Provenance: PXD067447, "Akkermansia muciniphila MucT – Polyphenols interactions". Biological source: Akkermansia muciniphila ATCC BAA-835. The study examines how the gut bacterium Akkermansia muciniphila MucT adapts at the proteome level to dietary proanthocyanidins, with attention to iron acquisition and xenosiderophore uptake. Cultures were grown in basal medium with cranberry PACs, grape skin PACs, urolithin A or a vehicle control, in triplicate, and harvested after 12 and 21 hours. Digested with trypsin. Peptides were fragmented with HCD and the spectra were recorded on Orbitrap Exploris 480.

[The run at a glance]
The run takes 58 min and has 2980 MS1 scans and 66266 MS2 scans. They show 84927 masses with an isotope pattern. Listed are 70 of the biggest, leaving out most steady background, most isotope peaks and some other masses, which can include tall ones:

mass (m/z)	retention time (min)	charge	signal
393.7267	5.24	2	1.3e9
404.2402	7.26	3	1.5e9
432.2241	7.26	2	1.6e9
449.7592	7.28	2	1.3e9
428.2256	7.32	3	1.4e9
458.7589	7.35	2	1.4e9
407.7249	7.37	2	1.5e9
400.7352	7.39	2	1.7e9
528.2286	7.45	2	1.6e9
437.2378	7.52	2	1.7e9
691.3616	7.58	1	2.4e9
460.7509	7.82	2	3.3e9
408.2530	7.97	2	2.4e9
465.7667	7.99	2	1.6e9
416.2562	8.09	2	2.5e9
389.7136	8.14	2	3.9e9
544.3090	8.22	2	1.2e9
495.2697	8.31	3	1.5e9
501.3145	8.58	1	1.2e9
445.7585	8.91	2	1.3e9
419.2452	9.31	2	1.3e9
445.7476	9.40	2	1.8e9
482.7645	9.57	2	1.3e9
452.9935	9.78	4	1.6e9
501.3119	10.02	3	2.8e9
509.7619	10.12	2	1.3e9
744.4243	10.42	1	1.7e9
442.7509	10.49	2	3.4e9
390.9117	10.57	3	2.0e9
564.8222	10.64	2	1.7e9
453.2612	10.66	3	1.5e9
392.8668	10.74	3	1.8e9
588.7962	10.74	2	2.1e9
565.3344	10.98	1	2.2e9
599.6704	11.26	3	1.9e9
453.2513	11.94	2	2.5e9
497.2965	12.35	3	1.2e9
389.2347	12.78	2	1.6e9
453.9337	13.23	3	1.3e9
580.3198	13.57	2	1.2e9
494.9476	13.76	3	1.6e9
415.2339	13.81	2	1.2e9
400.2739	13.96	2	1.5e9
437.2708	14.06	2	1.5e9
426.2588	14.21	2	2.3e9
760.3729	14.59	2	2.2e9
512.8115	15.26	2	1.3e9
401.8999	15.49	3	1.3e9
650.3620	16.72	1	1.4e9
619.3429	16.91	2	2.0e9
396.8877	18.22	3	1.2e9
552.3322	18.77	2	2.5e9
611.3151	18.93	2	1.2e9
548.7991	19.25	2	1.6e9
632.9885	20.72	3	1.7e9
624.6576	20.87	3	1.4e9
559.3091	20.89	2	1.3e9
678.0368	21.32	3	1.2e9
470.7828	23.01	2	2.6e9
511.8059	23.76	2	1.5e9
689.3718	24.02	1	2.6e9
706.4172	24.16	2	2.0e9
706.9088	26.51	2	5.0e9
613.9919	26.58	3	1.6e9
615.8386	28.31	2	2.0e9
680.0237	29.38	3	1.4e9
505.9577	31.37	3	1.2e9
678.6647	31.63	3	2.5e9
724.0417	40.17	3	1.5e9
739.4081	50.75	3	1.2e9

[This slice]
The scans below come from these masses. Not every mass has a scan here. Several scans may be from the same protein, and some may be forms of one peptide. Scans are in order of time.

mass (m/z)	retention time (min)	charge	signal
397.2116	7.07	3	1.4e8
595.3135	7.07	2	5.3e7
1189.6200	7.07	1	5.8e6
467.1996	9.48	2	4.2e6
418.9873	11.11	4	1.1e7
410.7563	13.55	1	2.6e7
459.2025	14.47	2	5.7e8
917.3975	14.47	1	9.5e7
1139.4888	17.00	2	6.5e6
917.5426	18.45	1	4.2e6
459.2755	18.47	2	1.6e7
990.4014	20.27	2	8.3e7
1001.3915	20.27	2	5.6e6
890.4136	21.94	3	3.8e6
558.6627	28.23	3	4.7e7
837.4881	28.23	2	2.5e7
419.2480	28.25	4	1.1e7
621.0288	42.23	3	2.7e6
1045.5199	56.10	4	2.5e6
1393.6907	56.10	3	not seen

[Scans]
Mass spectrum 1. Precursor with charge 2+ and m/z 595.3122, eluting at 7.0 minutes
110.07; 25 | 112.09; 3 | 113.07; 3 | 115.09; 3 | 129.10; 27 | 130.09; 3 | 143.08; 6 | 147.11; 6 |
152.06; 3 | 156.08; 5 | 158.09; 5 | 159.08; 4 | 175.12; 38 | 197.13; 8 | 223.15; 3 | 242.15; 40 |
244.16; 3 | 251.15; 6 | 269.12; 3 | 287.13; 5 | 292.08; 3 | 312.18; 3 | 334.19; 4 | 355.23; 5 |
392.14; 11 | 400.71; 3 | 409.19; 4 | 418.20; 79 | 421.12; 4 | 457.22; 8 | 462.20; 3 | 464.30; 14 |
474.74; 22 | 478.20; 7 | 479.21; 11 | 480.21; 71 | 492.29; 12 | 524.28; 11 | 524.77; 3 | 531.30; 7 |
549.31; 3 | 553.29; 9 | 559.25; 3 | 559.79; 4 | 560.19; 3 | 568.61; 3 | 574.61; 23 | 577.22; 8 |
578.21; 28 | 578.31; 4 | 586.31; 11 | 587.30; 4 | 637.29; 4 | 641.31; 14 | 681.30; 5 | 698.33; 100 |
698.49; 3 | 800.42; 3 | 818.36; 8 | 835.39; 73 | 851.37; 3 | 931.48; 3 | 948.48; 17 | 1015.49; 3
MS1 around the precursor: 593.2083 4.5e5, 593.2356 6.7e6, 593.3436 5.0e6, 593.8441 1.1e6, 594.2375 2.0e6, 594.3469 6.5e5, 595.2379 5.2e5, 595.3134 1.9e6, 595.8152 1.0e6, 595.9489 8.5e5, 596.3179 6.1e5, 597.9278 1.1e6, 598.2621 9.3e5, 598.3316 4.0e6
Peak labels: 110.07 -> immonium H, 112.09 -> immonium R-NH3, 115.09 -> a2, 143.08 -> b2, 158.09 -> y1-NH3, 159.08 -> GT internal, 175.12 -> y1, 223.15 -> LH-CO internal, 242.15 -> b3, 251.15 -> LH internal, 355.23 -> b4, 418.20 -> y8++, 464.30 -> a5, 474.74 -> y9++, 492.29 -> b5, 524.28 -> y10++, 531.30 -> b6-H2O, 549.31 -> b6, 559.79 -> y11++, 586.31 -> prec-H2O++, 641.31 -> y6, 681.30 -> y7-NH3, 698.33 -> y7, 818.36 -> y8-NH3, 835.39 -> y8, 948.48 -> y9
Interpretation: AAVLHGGGTNHR (confident, 99%)
Source protein: Probable nicotinate-nucleotide pyrophosphorylase [carboxylating] (Amuc_1263, B2URK3)

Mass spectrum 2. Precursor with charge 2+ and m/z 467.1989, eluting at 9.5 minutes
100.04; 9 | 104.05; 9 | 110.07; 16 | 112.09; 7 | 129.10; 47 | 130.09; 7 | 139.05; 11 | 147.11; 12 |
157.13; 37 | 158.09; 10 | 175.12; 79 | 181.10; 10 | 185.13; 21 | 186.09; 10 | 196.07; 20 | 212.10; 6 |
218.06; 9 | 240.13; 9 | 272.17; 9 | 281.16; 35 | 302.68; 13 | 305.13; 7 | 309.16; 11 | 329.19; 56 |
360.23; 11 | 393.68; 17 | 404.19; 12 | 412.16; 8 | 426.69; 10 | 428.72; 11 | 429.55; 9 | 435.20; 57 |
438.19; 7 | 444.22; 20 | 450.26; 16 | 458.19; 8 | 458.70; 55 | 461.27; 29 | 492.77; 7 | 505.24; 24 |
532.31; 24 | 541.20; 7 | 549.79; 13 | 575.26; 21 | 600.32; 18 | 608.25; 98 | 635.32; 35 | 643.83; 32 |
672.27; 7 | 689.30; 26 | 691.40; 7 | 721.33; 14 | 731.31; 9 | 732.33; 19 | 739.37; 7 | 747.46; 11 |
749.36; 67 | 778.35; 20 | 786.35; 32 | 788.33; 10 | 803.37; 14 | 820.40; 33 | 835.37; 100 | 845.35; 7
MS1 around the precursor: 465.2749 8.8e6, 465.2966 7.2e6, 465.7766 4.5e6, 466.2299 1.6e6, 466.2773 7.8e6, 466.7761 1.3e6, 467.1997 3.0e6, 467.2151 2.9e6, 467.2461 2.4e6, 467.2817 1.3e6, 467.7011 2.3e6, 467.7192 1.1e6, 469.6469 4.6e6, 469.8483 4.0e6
Peak labels: 104.05 -> immonium M, 112.09 -> immonium R-NH3, 158.09 -> y1-NH3, 175.12 -> y1, 181.10 -> b2-CH4SO, 272.17 -> y2, 329.19 -> y3, 393.68 -> y7++, 435.20 -> prec-CH4SO++, 444.22 -> y4, 575.26 -> y5, 672.27 -> y6-NH3, 689.30 -> y6, 786.35 -> y7
Interpretation: M[+15.9949]PNMDGPR (confident, 99%)
Source protein: EF-hand domain-containing protein (CXT95_04280, A0AAX0WLT7)

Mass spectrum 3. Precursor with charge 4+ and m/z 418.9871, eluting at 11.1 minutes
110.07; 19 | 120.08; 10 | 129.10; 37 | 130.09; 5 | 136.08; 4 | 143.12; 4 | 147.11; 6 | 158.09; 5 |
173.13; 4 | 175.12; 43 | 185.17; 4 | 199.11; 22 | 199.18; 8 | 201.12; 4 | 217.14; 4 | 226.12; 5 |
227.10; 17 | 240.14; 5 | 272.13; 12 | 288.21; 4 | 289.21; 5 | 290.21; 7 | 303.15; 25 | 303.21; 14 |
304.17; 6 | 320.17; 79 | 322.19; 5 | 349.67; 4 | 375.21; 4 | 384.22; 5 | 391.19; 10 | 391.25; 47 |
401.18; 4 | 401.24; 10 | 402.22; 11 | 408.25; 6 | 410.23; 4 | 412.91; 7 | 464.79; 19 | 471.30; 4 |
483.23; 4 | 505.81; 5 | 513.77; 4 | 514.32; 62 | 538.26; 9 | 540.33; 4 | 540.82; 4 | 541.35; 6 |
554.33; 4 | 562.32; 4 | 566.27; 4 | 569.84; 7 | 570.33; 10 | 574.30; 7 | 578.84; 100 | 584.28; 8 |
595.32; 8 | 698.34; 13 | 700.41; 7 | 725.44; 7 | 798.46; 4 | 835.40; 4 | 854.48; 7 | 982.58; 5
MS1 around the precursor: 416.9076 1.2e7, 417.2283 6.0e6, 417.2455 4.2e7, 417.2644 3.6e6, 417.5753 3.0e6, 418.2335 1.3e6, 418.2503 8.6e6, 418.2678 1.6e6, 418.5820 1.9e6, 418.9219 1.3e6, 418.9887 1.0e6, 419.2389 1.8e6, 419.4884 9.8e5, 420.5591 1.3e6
Against scan 1, the neutral mass is about 483.31 Da heavier. The peaks in common include scan 1's y1, y7 and y8.
Peak labels: 110.07 -> immonium H, 158.09 -> y1-NH3, 175.12 -> y1, 199.18 -> a2, 349.67 -> y7++, 595.32 -> y12++, 698.34 -> y7, 835.40 -> y8
Interpretation: LLEKAAVLHGGGTNHR (leaning, 70%)
Source protein: Probable nicotinate-nucleotide pyrophosphorylase [carboxylating] (Amuc_1263, B2URK3), if the peptide is right

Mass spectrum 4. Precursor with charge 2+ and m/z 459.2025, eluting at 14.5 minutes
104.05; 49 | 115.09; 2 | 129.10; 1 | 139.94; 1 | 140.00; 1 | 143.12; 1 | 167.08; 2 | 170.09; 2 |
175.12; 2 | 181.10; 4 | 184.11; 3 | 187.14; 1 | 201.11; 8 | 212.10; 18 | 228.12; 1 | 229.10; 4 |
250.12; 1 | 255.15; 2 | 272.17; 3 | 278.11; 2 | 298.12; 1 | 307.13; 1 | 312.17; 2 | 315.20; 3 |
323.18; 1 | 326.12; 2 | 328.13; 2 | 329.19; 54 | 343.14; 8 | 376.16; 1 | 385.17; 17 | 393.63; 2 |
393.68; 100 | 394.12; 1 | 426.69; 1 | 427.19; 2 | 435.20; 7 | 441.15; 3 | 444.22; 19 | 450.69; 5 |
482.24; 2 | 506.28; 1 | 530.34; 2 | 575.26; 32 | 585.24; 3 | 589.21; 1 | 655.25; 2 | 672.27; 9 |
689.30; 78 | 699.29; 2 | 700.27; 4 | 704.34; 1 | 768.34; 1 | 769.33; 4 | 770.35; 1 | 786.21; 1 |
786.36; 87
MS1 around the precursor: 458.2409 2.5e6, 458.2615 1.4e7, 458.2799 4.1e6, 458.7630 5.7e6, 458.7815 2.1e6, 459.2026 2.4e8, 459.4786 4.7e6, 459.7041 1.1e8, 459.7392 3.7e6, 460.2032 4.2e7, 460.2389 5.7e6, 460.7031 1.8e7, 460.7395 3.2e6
Compared with scan 2, this peptide measures about 15.99 Da lighter. The peaks in common include that scan's y1, y2, y3, y4, y5, y6, y7 and y7++.
Peak labels: 104.05 -> immonium M, 175.12 -> y1, 184.11 -> PN-CO internal, 201.11 -> a2, 212.10 -> PN internal, 229.10 -> b2, 255.15 -> y2-NH3, 272.17 -> y2, 312.17 -> y3-NH3, 326.12 -> b3-NH3, 329.19 -> y3, 343.14 -> b3, 385.17 -> y7-NH3++, 393.68 -> y7++, 427.19 -> y4-NH3, 444.22 -> y4, 450.69 -> prec-NH3++, 575.26 -> y5, 589.21 -> b5, 672.27 -> y6-NH3, 689.30 -> y6, 769.33 -> y7-NH3, 786.36 -> y7
Interpretation: MPNMDGPR (confident, 99%)
Source protein: EF-hand domain-containing protein (CXT95_04280, A0AAX0WLT7)

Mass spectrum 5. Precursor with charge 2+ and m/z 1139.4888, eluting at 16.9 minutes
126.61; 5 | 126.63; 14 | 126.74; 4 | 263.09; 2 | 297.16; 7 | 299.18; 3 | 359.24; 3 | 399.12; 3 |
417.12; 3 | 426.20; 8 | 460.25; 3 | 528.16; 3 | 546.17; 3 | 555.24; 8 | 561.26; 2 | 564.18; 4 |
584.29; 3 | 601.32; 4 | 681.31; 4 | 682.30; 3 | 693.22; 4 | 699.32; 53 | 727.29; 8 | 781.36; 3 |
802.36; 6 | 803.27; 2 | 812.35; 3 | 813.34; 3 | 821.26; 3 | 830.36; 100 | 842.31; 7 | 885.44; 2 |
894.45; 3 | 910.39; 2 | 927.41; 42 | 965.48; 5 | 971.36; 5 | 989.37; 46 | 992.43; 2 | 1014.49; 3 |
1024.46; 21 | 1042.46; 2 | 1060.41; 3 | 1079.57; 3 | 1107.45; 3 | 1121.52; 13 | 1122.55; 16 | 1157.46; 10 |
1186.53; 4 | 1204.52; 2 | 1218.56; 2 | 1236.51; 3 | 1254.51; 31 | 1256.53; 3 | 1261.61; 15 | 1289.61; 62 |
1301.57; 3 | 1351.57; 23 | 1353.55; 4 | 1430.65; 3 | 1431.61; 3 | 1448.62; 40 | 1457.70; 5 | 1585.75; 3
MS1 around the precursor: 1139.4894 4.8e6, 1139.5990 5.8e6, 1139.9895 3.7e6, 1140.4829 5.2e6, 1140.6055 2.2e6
Peak labels: 263.09 -> y2, 297.16 -> PAQ internal, 299.18 -> b3, 417.12 -> y4-H2O, 426.20 -> PAQE internal, 460.25 -> PPPPA internal, 546.17 -> y5-H2O, 555.24 -> PAQEE internal, 561.26 -> b11++, 564.18 -> y5, 584.29 -> b6, 681.31 -> b7-H2O, 693.22 -> y6, 699.32 -> b7, 802.36 -> a8, 803.27 -> y7-H2O, 812.35 -> b8-H2O, 813.34 -> b8-NH3, 830.36 -> b8, 910.39 -> b9-NH3, 927.41 -> b9, 971.36 -> y9-H2O, 989.37 -> y9, 1024.46 -> b10, 1060.41 -> y10, 1121.52 -> b11, 1157.46 -> y11, 1218.56 -> b12, 1236.51 -> y12-H2O, 1254.51 -> y12, 1261.61 -> a13, 1289.61 -> b13, 1351.57 -> y13, 1448.62 -> y14, 1457.70 -> b15, 1585.75 -> b16
Interpretation: AARGNNDMPPPPAPAQEEGDDE (confident, 99%)
Source protein: EF-hand domain-containing protein (CXT95_04280, A0AAX0WLT7)

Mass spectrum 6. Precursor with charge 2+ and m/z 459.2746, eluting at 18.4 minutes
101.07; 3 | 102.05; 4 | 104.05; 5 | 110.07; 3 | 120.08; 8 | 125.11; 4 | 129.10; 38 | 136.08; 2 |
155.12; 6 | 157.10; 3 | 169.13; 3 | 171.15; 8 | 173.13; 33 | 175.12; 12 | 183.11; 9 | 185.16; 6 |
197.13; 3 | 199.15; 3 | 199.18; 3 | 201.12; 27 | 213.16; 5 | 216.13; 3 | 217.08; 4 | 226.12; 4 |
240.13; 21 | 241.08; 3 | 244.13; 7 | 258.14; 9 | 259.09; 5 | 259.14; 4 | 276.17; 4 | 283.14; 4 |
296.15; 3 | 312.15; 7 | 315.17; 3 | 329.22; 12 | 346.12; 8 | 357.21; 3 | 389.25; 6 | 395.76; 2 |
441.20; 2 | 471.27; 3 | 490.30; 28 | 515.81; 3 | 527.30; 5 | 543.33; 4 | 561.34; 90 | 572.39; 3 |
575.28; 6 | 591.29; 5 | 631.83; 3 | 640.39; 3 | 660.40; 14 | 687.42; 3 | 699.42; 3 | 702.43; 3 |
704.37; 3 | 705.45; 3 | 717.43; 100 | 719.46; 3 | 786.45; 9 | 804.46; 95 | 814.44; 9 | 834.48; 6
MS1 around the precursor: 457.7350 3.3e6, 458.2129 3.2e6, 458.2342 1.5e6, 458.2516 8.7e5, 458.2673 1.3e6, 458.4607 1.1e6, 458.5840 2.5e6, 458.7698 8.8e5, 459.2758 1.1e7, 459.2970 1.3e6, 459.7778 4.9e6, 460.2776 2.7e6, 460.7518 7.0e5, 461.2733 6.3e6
Peak labels: 129.10 -> GV-CO internal, 157.10 -> GV internal, 173.13 -> a2, 175.12 -> y1, 183.11 -> b2-H2O, 201.12 -> b2, 226.12 -> SGV-H2O internal, 240.13 -> b3-H2O, 244.13 -> SGV internal, 258.14 -> b3, 259.14 -> y2-NH3, 276.17 -> y2, 315.17 -> SGVA internal, 329.22 -> a4, 357.21 -> b4, 389.25 -> y3, 490.30 -> y4, 561.34 -> y5, 660.40 -> y6, 699.42 -> y7-H2O, 717.43 -> y7, 786.45 -> y8-H2O, 804.46 -> y8
Interpretation: LSGVATLTR (confident, 99%)
Source protein: Probable nicotinate-nucleotide pyrophosphorylase [carboxylating] (Amuc_1263, B2URK3)

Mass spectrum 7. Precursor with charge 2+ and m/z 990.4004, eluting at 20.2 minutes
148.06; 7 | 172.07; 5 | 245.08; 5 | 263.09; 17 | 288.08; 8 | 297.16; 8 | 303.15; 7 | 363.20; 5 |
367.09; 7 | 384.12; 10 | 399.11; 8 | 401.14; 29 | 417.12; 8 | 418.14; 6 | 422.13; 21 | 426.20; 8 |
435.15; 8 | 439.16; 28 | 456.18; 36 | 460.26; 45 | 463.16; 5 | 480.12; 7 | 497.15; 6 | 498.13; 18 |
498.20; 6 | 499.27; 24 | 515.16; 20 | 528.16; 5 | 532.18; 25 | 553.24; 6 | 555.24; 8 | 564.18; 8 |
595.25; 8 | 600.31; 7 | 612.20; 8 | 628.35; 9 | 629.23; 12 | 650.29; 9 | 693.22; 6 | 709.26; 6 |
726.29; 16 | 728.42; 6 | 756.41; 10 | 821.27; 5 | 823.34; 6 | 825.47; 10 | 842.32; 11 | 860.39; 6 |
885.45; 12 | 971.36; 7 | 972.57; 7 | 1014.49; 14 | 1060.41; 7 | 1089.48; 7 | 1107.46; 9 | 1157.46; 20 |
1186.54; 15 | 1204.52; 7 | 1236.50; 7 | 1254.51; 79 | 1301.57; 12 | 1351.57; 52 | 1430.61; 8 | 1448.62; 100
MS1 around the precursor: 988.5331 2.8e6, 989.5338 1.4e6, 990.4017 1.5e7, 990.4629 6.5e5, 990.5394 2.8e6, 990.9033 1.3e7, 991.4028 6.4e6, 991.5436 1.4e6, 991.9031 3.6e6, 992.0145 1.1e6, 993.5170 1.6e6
Relative to scan 5, the neutral mass is about 298.18 Da lighter. Recurring here: scan 5's y2, y5, y6, y10, y11, y12, y13 and y14. Shifted by that mass: that scan's b7 to 401.14 (b4 here), b8 to 532.18 (b5 here), b9 to 629.23 (b6 here), b10 to 726.29 (b7 here), b11 to 823.34 (b8 here).
Peak labels: 148.06 -> y1, 172.07 -> b2, 245.08 -> y2-H2O, 263.09 -> y2, 288.08 -> GDD internal, 297.16 -> PAQ internal, 363.20 -> PPPA internal, 384.12 -> b4-NH3, 401.14 -> b4, 417.12 -> y4-H2O, 426.20 -> PAQE internal, 460.26 -> PPPPA internal, 515.16 -> b5-NH3, 532.18 -> b5, 555.24 -> PAQEE internal, 564.18 -> y5, 629.23 -> b6, 693.22 -> y6, 709.26 -> b7-NH3, 726.29 -> b7, 823.34 -> b8, 971.36 -> y9-H2O, 1060.41 -> y10, 1157.46 -> y11, 1236.50 -> y12-H2O, 1254.51 -> y12, 1351.57 -> y13, 1430.61 -> y14-H2O, 1448.62 -> y14
Interpretation: GNNDMPPPPAPAQEEGDDE (confident, 98%)
Source protein: EF-hand domain-containing protein (CXT95_04280, A0AAX0WLT7)

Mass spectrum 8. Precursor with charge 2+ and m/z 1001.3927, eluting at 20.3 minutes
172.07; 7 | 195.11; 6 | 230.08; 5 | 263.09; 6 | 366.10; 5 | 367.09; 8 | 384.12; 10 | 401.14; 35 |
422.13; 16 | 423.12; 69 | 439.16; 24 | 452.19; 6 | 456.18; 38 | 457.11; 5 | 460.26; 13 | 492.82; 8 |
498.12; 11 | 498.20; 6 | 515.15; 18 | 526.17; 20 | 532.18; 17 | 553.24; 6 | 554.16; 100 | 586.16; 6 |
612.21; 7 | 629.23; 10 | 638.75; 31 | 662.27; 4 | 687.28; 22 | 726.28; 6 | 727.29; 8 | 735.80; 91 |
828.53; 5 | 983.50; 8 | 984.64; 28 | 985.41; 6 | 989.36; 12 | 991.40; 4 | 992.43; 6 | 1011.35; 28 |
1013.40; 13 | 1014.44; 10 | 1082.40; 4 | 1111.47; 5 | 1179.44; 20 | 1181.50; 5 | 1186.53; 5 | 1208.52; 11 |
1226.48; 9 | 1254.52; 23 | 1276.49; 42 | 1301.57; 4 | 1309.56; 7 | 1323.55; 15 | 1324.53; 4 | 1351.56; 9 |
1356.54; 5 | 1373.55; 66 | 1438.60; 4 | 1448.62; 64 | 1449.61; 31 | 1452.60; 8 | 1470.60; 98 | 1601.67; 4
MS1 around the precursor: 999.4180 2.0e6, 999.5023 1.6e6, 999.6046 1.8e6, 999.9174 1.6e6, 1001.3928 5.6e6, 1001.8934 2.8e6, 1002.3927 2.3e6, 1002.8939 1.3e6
Peak labels: no assignments
Interpretation: no confident match

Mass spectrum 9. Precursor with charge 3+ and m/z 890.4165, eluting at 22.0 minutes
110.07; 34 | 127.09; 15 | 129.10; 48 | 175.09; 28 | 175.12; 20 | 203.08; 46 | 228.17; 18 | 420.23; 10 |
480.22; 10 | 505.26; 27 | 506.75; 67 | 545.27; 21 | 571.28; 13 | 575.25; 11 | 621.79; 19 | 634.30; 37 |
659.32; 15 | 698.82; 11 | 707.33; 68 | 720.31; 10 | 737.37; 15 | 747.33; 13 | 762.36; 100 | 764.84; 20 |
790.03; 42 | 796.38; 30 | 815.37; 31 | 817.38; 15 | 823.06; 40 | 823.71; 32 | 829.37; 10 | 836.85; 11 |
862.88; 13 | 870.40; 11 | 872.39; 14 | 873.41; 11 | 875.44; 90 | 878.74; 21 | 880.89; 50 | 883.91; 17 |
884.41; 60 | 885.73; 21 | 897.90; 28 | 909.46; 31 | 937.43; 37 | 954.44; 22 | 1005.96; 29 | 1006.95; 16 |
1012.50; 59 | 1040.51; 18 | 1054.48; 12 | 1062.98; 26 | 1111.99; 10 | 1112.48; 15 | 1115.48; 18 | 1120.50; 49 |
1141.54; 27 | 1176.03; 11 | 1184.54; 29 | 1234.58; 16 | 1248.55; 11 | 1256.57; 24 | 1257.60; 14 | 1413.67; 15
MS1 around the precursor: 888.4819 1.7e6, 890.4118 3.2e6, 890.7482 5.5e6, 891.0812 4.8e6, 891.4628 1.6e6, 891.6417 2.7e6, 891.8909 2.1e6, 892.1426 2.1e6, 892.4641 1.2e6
Peak labels: 110.07 -> immonium H, 175.09 -> a2, 175.12 -> y1, 203.08 -> b2, 228.17 -> VK internal, 480.22 -> DNHL internal, 505.26 -> y4, 506.75 -> y8++, 545.27 -> b5, 571.28 -> b10++, 621.79 -> y10++, 634.30 -> y5, 659.32 -> b6, 698.82 -> y12-NH3++, 707.33 -> y12++, 762.36 -> y6, 764.84 -> b14++, 790.03 -> y20+++, 796.38 -> b7, 815.37 -> y14++, 823.06 -> y21+++, 829.37 -> b15++, 875.44 -> y7, 880.89 -> y15++, 884.41 -> prec-H2O+++, 897.90 -> b16++, 909.46 -> b8, 937.43 -> y16++, 954.44 -> b17++, 1005.96 -> y17++, 1012.50 -> y8, 1040.51 -> b9, 1054.48 -> y18-NH3++, 1062.98 -> y18++, 1111.99 -> y19-NH3++, 1120.50 -> y19++, 1141.54 -> b10, 1176.03 -> y20-NH3++, 1184.54 -> y20++, 1256.57 -> b11, 1413.67 -> y12
Interpretation: AMVKDNHLMTDGNTEHLQECINR (confident, 99%)
Source protein: Probable nicotinate-nucleotide pyrophosphorylase [carboxylating] (Amuc_1263, B2URK3)

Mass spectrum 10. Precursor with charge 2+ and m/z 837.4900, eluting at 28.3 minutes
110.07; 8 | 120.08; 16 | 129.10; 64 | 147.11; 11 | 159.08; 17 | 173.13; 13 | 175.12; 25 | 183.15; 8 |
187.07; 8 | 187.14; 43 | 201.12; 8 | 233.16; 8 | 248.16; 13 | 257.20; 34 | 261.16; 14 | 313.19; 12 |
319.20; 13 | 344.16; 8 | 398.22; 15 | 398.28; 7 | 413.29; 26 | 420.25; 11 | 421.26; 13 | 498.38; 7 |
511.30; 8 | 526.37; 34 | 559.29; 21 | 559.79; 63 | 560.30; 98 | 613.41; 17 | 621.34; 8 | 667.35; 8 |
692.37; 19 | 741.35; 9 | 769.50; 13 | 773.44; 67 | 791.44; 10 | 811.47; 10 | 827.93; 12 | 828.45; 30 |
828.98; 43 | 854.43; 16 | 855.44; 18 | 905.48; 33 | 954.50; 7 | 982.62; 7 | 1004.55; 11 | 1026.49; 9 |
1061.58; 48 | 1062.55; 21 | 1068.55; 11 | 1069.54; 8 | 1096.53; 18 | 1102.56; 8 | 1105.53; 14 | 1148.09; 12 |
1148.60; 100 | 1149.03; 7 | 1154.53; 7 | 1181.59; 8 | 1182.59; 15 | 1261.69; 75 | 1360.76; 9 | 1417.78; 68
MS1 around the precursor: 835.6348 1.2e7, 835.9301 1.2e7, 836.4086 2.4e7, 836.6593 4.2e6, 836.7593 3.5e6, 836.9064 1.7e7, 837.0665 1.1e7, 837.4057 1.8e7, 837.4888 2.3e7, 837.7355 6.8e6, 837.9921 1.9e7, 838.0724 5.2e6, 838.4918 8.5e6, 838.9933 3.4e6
Peak labels: 120.08 -> immonium F, 173.13 -> LS-CO internal, 175.12 -> y1, 201.12 -> LS internal, 257.20 -> b2, 313.19 -> VNV internal, 398.28 -> KGVL internal, 413.29 -> b4, 421.26 -> y3, 498.38 -> a5, 526.37 -> b5, 613.41 -> b6, 621.34 -> y5, 692.37 -> y6, 769.50 -> b8, 773.44 -> y15++, 791.44 -> y7, 828.98 -> prec-NH3++, 905.48 -> y8, 1004.55 -> y9, 1061.58 -> y10, 1148.60 -> y11, 1261.69 -> y12, 1360.76 -> y13, 1417.78 -> y14
Interpretation: KKGVLSGVNVAAEVFR (confident, 99%)
Source protein: Probable nicotinate-nucleotide pyrophosphorylase [carboxylating] (Amuc_1263, B2URK3)

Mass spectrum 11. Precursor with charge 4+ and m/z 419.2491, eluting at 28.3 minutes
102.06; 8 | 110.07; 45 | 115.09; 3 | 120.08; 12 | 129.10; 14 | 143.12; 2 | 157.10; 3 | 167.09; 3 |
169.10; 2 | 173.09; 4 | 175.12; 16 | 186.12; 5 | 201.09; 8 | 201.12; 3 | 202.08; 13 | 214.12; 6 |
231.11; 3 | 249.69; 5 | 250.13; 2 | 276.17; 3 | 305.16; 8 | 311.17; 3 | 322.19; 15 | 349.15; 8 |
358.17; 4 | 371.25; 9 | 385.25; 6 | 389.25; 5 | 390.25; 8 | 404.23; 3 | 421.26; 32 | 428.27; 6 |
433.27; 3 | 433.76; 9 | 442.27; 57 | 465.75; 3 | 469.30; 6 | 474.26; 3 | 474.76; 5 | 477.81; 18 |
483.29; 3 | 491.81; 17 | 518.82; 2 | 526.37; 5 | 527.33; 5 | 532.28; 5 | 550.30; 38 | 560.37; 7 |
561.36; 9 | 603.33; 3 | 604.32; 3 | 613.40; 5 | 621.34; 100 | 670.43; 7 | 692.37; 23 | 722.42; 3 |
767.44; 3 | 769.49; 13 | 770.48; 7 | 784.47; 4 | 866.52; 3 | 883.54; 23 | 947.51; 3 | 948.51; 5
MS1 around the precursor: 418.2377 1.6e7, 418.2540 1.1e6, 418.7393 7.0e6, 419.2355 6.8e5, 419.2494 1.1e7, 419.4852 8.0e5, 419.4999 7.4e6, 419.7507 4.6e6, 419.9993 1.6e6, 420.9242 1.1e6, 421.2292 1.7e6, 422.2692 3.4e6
Same neutral mass as scan 10, at another charge and at about the same time. Recurring here: that scan's b5, b6, b8, y1, y3, y5 and y6.
Peak labels: 102.06 -> immonium E, 120.08 -> immonium F, 129.10 -> b2++, 157.10 -> GV internal, 173.09 -> AE-CO internal, 175.12 -> y1, 186.12 -> KG internal, 201.09 -> AE internal, 201.12 -> LS internal, 214.12 -> VN internal, 305.16 -> y2-NH3, 311.17 -> y5++, 322.19 -> y2, 358.17 -> SGVN internal, 385.25 -> b8++, 404.23 -> y3-NH3, 421.26 -> y3, 433.27 -> b9-H2O++, 433.76 -> b9-NH3++, 442.27 -> b9++, 483.29 -> b10-NH3++, 491.81 -> b10++, 518.82 -> b11-NH3++, 526.37 -> b5, 527.33 -> b11++, 532.28 -> y4-H2O, 550.30 -> y4, 603.33 -> y5-H2O, 613.40 -> b6, 621.34 -> y5, 670.43 -> b7, 692.37 -> y6, 769.49 -> b8, 866.52 -> b9-NH3, 883.54 -> b9
Interpretation: KKGVLSGVNVAAEVFR (confident, 99%)
Source protein: Probable nicotinate-nucleotide pyrophosphorylase [carboxylating] (Amuc_1263, B2URK3)

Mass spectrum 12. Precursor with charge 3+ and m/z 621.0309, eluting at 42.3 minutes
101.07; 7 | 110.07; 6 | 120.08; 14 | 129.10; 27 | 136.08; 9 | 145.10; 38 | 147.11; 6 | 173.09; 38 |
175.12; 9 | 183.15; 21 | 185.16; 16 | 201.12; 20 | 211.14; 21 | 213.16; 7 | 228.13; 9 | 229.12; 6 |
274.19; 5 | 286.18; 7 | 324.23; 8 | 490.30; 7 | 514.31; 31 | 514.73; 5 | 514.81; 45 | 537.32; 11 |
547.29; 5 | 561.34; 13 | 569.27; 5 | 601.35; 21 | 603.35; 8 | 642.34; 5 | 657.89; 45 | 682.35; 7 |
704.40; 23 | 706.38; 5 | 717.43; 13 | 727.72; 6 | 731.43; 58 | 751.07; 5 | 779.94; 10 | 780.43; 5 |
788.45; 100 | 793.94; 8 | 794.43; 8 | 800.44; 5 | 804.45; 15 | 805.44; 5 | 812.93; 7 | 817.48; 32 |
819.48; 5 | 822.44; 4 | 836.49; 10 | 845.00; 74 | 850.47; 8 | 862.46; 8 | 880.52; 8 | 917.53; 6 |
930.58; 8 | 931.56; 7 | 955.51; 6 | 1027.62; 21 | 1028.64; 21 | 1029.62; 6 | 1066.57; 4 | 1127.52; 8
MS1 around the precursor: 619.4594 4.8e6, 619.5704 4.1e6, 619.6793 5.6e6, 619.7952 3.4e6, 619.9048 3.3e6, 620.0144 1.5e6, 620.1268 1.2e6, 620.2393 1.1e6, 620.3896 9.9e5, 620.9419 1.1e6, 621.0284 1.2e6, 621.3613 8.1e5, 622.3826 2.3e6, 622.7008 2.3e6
Against scan 6, this peptide measures about 943.54 Da heavier. The peaks in common include scan 6's y1, y4, y5 and y8.
Peak labels: 101.07 -> immonium Q, 120.08 -> immonium F, 145.10 -> a2, 173.09 -> b2, 175.12 -> y1, 201.12 -> LS internal, 228.13 -> LN internal, 286.18 -> b3, 490.30 -> y4, 537.32 -> y10++, 547.29 -> b5, 561.34 -> y5, 601.35 -> y11++, 657.89 -> y12++, 731.43 -> y13++, 779.94 -> y14-NH3++, 788.45 -> y14++, 804.45 -> y8, 845.00 -> y15++, 880.52 -> y16++
Interpretation: TALNFIQRLSGVATLTR (confident, 99%)
Source protein: Probable nicotinate-nucleotide pyrophosphorylase [carboxylating] (Amuc_1263, B2URK3)

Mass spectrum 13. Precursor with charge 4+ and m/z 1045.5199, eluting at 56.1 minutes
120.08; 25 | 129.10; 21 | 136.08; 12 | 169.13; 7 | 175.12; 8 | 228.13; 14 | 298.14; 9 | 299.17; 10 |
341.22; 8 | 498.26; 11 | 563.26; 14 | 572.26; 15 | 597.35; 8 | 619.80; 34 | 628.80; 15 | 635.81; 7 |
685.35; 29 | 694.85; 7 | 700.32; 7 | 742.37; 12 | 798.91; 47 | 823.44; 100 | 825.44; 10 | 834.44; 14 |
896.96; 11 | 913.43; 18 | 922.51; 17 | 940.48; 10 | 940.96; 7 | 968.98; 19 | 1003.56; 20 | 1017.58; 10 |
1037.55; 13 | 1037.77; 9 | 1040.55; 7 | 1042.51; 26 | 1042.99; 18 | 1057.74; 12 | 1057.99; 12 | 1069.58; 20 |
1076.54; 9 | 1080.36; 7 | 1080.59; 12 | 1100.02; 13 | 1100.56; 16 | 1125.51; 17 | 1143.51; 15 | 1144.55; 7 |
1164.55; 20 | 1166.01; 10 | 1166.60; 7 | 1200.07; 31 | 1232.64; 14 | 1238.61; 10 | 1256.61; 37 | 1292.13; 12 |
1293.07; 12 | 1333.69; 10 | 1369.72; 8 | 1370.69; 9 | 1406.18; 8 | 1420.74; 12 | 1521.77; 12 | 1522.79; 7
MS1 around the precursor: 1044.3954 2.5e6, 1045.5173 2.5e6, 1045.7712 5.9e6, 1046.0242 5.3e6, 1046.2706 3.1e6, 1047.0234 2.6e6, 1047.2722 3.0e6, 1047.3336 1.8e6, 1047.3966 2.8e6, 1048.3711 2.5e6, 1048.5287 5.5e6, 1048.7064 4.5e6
Peak labels: 120.08 -> immonium F, 136.08 -> immonium Y, 175.12 -> y1, 228.13 -> IN internal, 298.14 -> b3, 299.17 -> y5++, 341.22 -> LIN internal, 498.26 -> b5, 597.35 -> y5, 700.32 -> b7, 823.44 -> y7, 896.96 -> y16++, 913.43 -> b9, 922.51 -> y8, 940.48 -> y17++, 968.98 -> y18++, 1042.51 -> y19++, 1069.58 -> y9, 1100.02 -> y20++, 1125.51 -> b11-H2O, 1143.51 -> b11, 1164.55 -> y21++, 1200.07 -> y22++, 1232.64 -> y10, 1256.61 -> b12, 1292.13 -> y24++, 1333.69 -> y11, 1420.74 -> y12, 1521.77 -> y13
Interpretation: PAETVSDNVETLINLALAEDFGSGDVTSTYFVPEHLTAR (confident, 99%)
Source protein: Probable nicotinate-nucleotide pyrophosphorylase [carboxylating] (Amuc_1263, B2URK3)

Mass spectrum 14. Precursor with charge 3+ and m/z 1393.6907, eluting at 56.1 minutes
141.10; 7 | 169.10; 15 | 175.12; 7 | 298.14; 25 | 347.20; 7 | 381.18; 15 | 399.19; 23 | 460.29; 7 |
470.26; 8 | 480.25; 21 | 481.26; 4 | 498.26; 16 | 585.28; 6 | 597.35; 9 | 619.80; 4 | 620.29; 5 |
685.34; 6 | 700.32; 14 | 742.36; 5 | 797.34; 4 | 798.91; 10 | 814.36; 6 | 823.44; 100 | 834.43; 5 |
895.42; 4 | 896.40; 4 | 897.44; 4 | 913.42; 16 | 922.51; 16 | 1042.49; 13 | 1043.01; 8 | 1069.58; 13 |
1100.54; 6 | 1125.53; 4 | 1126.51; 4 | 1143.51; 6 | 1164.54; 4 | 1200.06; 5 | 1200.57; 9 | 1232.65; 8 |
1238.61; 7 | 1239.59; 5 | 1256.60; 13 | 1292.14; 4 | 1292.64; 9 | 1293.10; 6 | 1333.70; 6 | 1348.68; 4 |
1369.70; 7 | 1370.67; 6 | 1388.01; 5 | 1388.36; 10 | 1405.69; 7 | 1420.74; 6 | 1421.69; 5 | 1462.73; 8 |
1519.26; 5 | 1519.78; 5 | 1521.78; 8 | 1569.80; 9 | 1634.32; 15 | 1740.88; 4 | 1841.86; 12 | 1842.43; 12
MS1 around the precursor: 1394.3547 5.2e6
The same neutral mass as scan 13, at another charge and at about the same time. The peaks in common include scan 13's y10, y11, y12, y13, y19++, y21++, y22++ and y24++.
Peak labels: 141.10 -> a2, 169.10 -> b2, 175.12 -> y1, 298.14 -> b3, 347.20 -> y3, 381.18 -> b4-H2O, 399.19 -> b4, 460.29 -> y4, 470.26 -> a5, 480.25 -> b5-H2O, 498.26 -> b5, 585.28 -> b6, 597.35 -> y5, 700.32 -> b7, 797.34 -> b8-NH3, 814.36 -> b8, 823.44 -> y7, 895.42 -> b9-H2O, 896.40 -> b9-NH3, 913.42 -> b9, 922.51 -> y8, 1042.49 -> y19++, 1069.58 -> y9, 1143.51 -> b11, 1164.54 -> y21++, 1200.06 -> y22++, 1200.57 -> y22++ isotope, 1232.65 -> y10, 1238.61 -> b12-H2O, 1239.59 -> b12-NH3, 1256.60 -> b12, 1292.14 -> y24++, 1292.64 -> y24++ isotope, 1333.70 -> y11, 1348.68 -> y25++, 1369.70 -> b13, 1388.01 -> prec-NH3+++, 1405.69 -> y26++, 1420.74 -> y12, 1521.78 -> y13
Interpretation: PAETVSDNVETLINLALAEDFGSGDVTSTYFVPEHLTAR (confident, 99%)
Source protein: Probable nicotinate-nucleotide pyrophosphorylase [carboxylating] (Amuc_1263, B2URK3)

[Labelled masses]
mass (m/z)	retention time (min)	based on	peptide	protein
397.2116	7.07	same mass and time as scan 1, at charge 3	AAVLHGGGTNHR	Probable nicotinate-nucleotide pyrophosphorylase [carboxylating] (B2URK3)
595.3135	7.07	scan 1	AAVLHGGGTNHR	Probable nicotinate-nucleotide pyrophosphorylase [carboxylating] (B2URK3)
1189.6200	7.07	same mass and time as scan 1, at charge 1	AAVLHGGGTNHR	Probable nicotinate-nucleotide pyrophosphorylase [carboxylating] (B2URK3)
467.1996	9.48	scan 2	M[+15.9949]PNMDGPR	EF-hand domain-containing protein (A0AAX0WLT7)
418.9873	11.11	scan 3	LLEKAAVLHGGGTNHR (uncertain)	Probable nicotinate-nucleotide pyrophosphorylase [carboxylating] (B2URK3), if the peptide is right
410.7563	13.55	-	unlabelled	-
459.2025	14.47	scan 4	MPNMDGPR	EF-hand domain-containing protein (A0AAX0WLT7)
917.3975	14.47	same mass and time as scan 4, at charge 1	MPNMDGPR	EF-hand domain-containing protein (A0AAX0WLT7)
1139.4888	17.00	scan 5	AARGNNDMPPPPAPAQEEGDDE	EF-hand domain-containing protein (A0AAX0WLT7)
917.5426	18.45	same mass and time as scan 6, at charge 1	LSGVATLTR	Probable nicotinate-nucleotide pyrophosphorylase [carboxylating] (B2URK3)
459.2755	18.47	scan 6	LSGVATLTR	Probable nicotinate-nucleotide pyrophosphorylase [carboxylating] (B2URK3)
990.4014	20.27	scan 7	GNNDMPPPPAPAQEEGDDE	EF-hand domain-containing protein (A0AAX0WLT7)
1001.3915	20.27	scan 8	unlabelled	-
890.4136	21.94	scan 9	AMVKDNHLMTDGNTEHLQECINR	Probable nicotinate-nucleotide pyrophosphorylase [carboxylating] (B2URK3)
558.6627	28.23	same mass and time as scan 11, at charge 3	KKGVLSGVNVAAEVFR	Probable nicotinate-nucleotide pyrophosphorylase [carboxylating] (B2URK3)
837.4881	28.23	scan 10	KKGVLSGVNVAAEVFR	Probable nicotinate-nucleotide pyrophosphorylase [carboxylating] (B2URK3)
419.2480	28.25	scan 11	KKGVLSGVNVAAEVFR	Probable nicotinate-nucleotide pyrophosphorylase [carboxylating] (B2URK3)
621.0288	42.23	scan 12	TALNFIQRLSGVATLTR	Probable nicotinate-nucleotide pyrophosphorylase [carboxylating] (B2URK3)
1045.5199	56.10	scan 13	PAETVSDNVETLINLALAEDFGSGDVTSTYFVPEHLTAR	Probable nicotinate-nucleotide pyrophosphorylase [carboxylating] (B2URK3)
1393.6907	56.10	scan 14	PAETVSDNVETLINLALAEDFGSGDVTSTYFVPEHLTAR	Probable nicotinate-nucleotide pyrophosphorylase [carboxylating] (B2URK3)

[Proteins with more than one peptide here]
- Scans 1, 6, 9, 10, 11, 12, 13 and 14: 6 peptides of Probable nicotinate-nucleotide pyrophosphorylase [carboxylating] (Amuc_1263, B2URK3). These scans cover residues 2-40, 47-62, 102-118, 147-158 and 165-187 of its 287 residues. Scan 3 may belong here too.
- Scans 2, 4, 5 and 7: 3 peptides of EF-hand domain-containing protein (CXT95_04280, A0AAX0WLT7). These scans cover residues 248-255 and 352-373 of its 373 residues.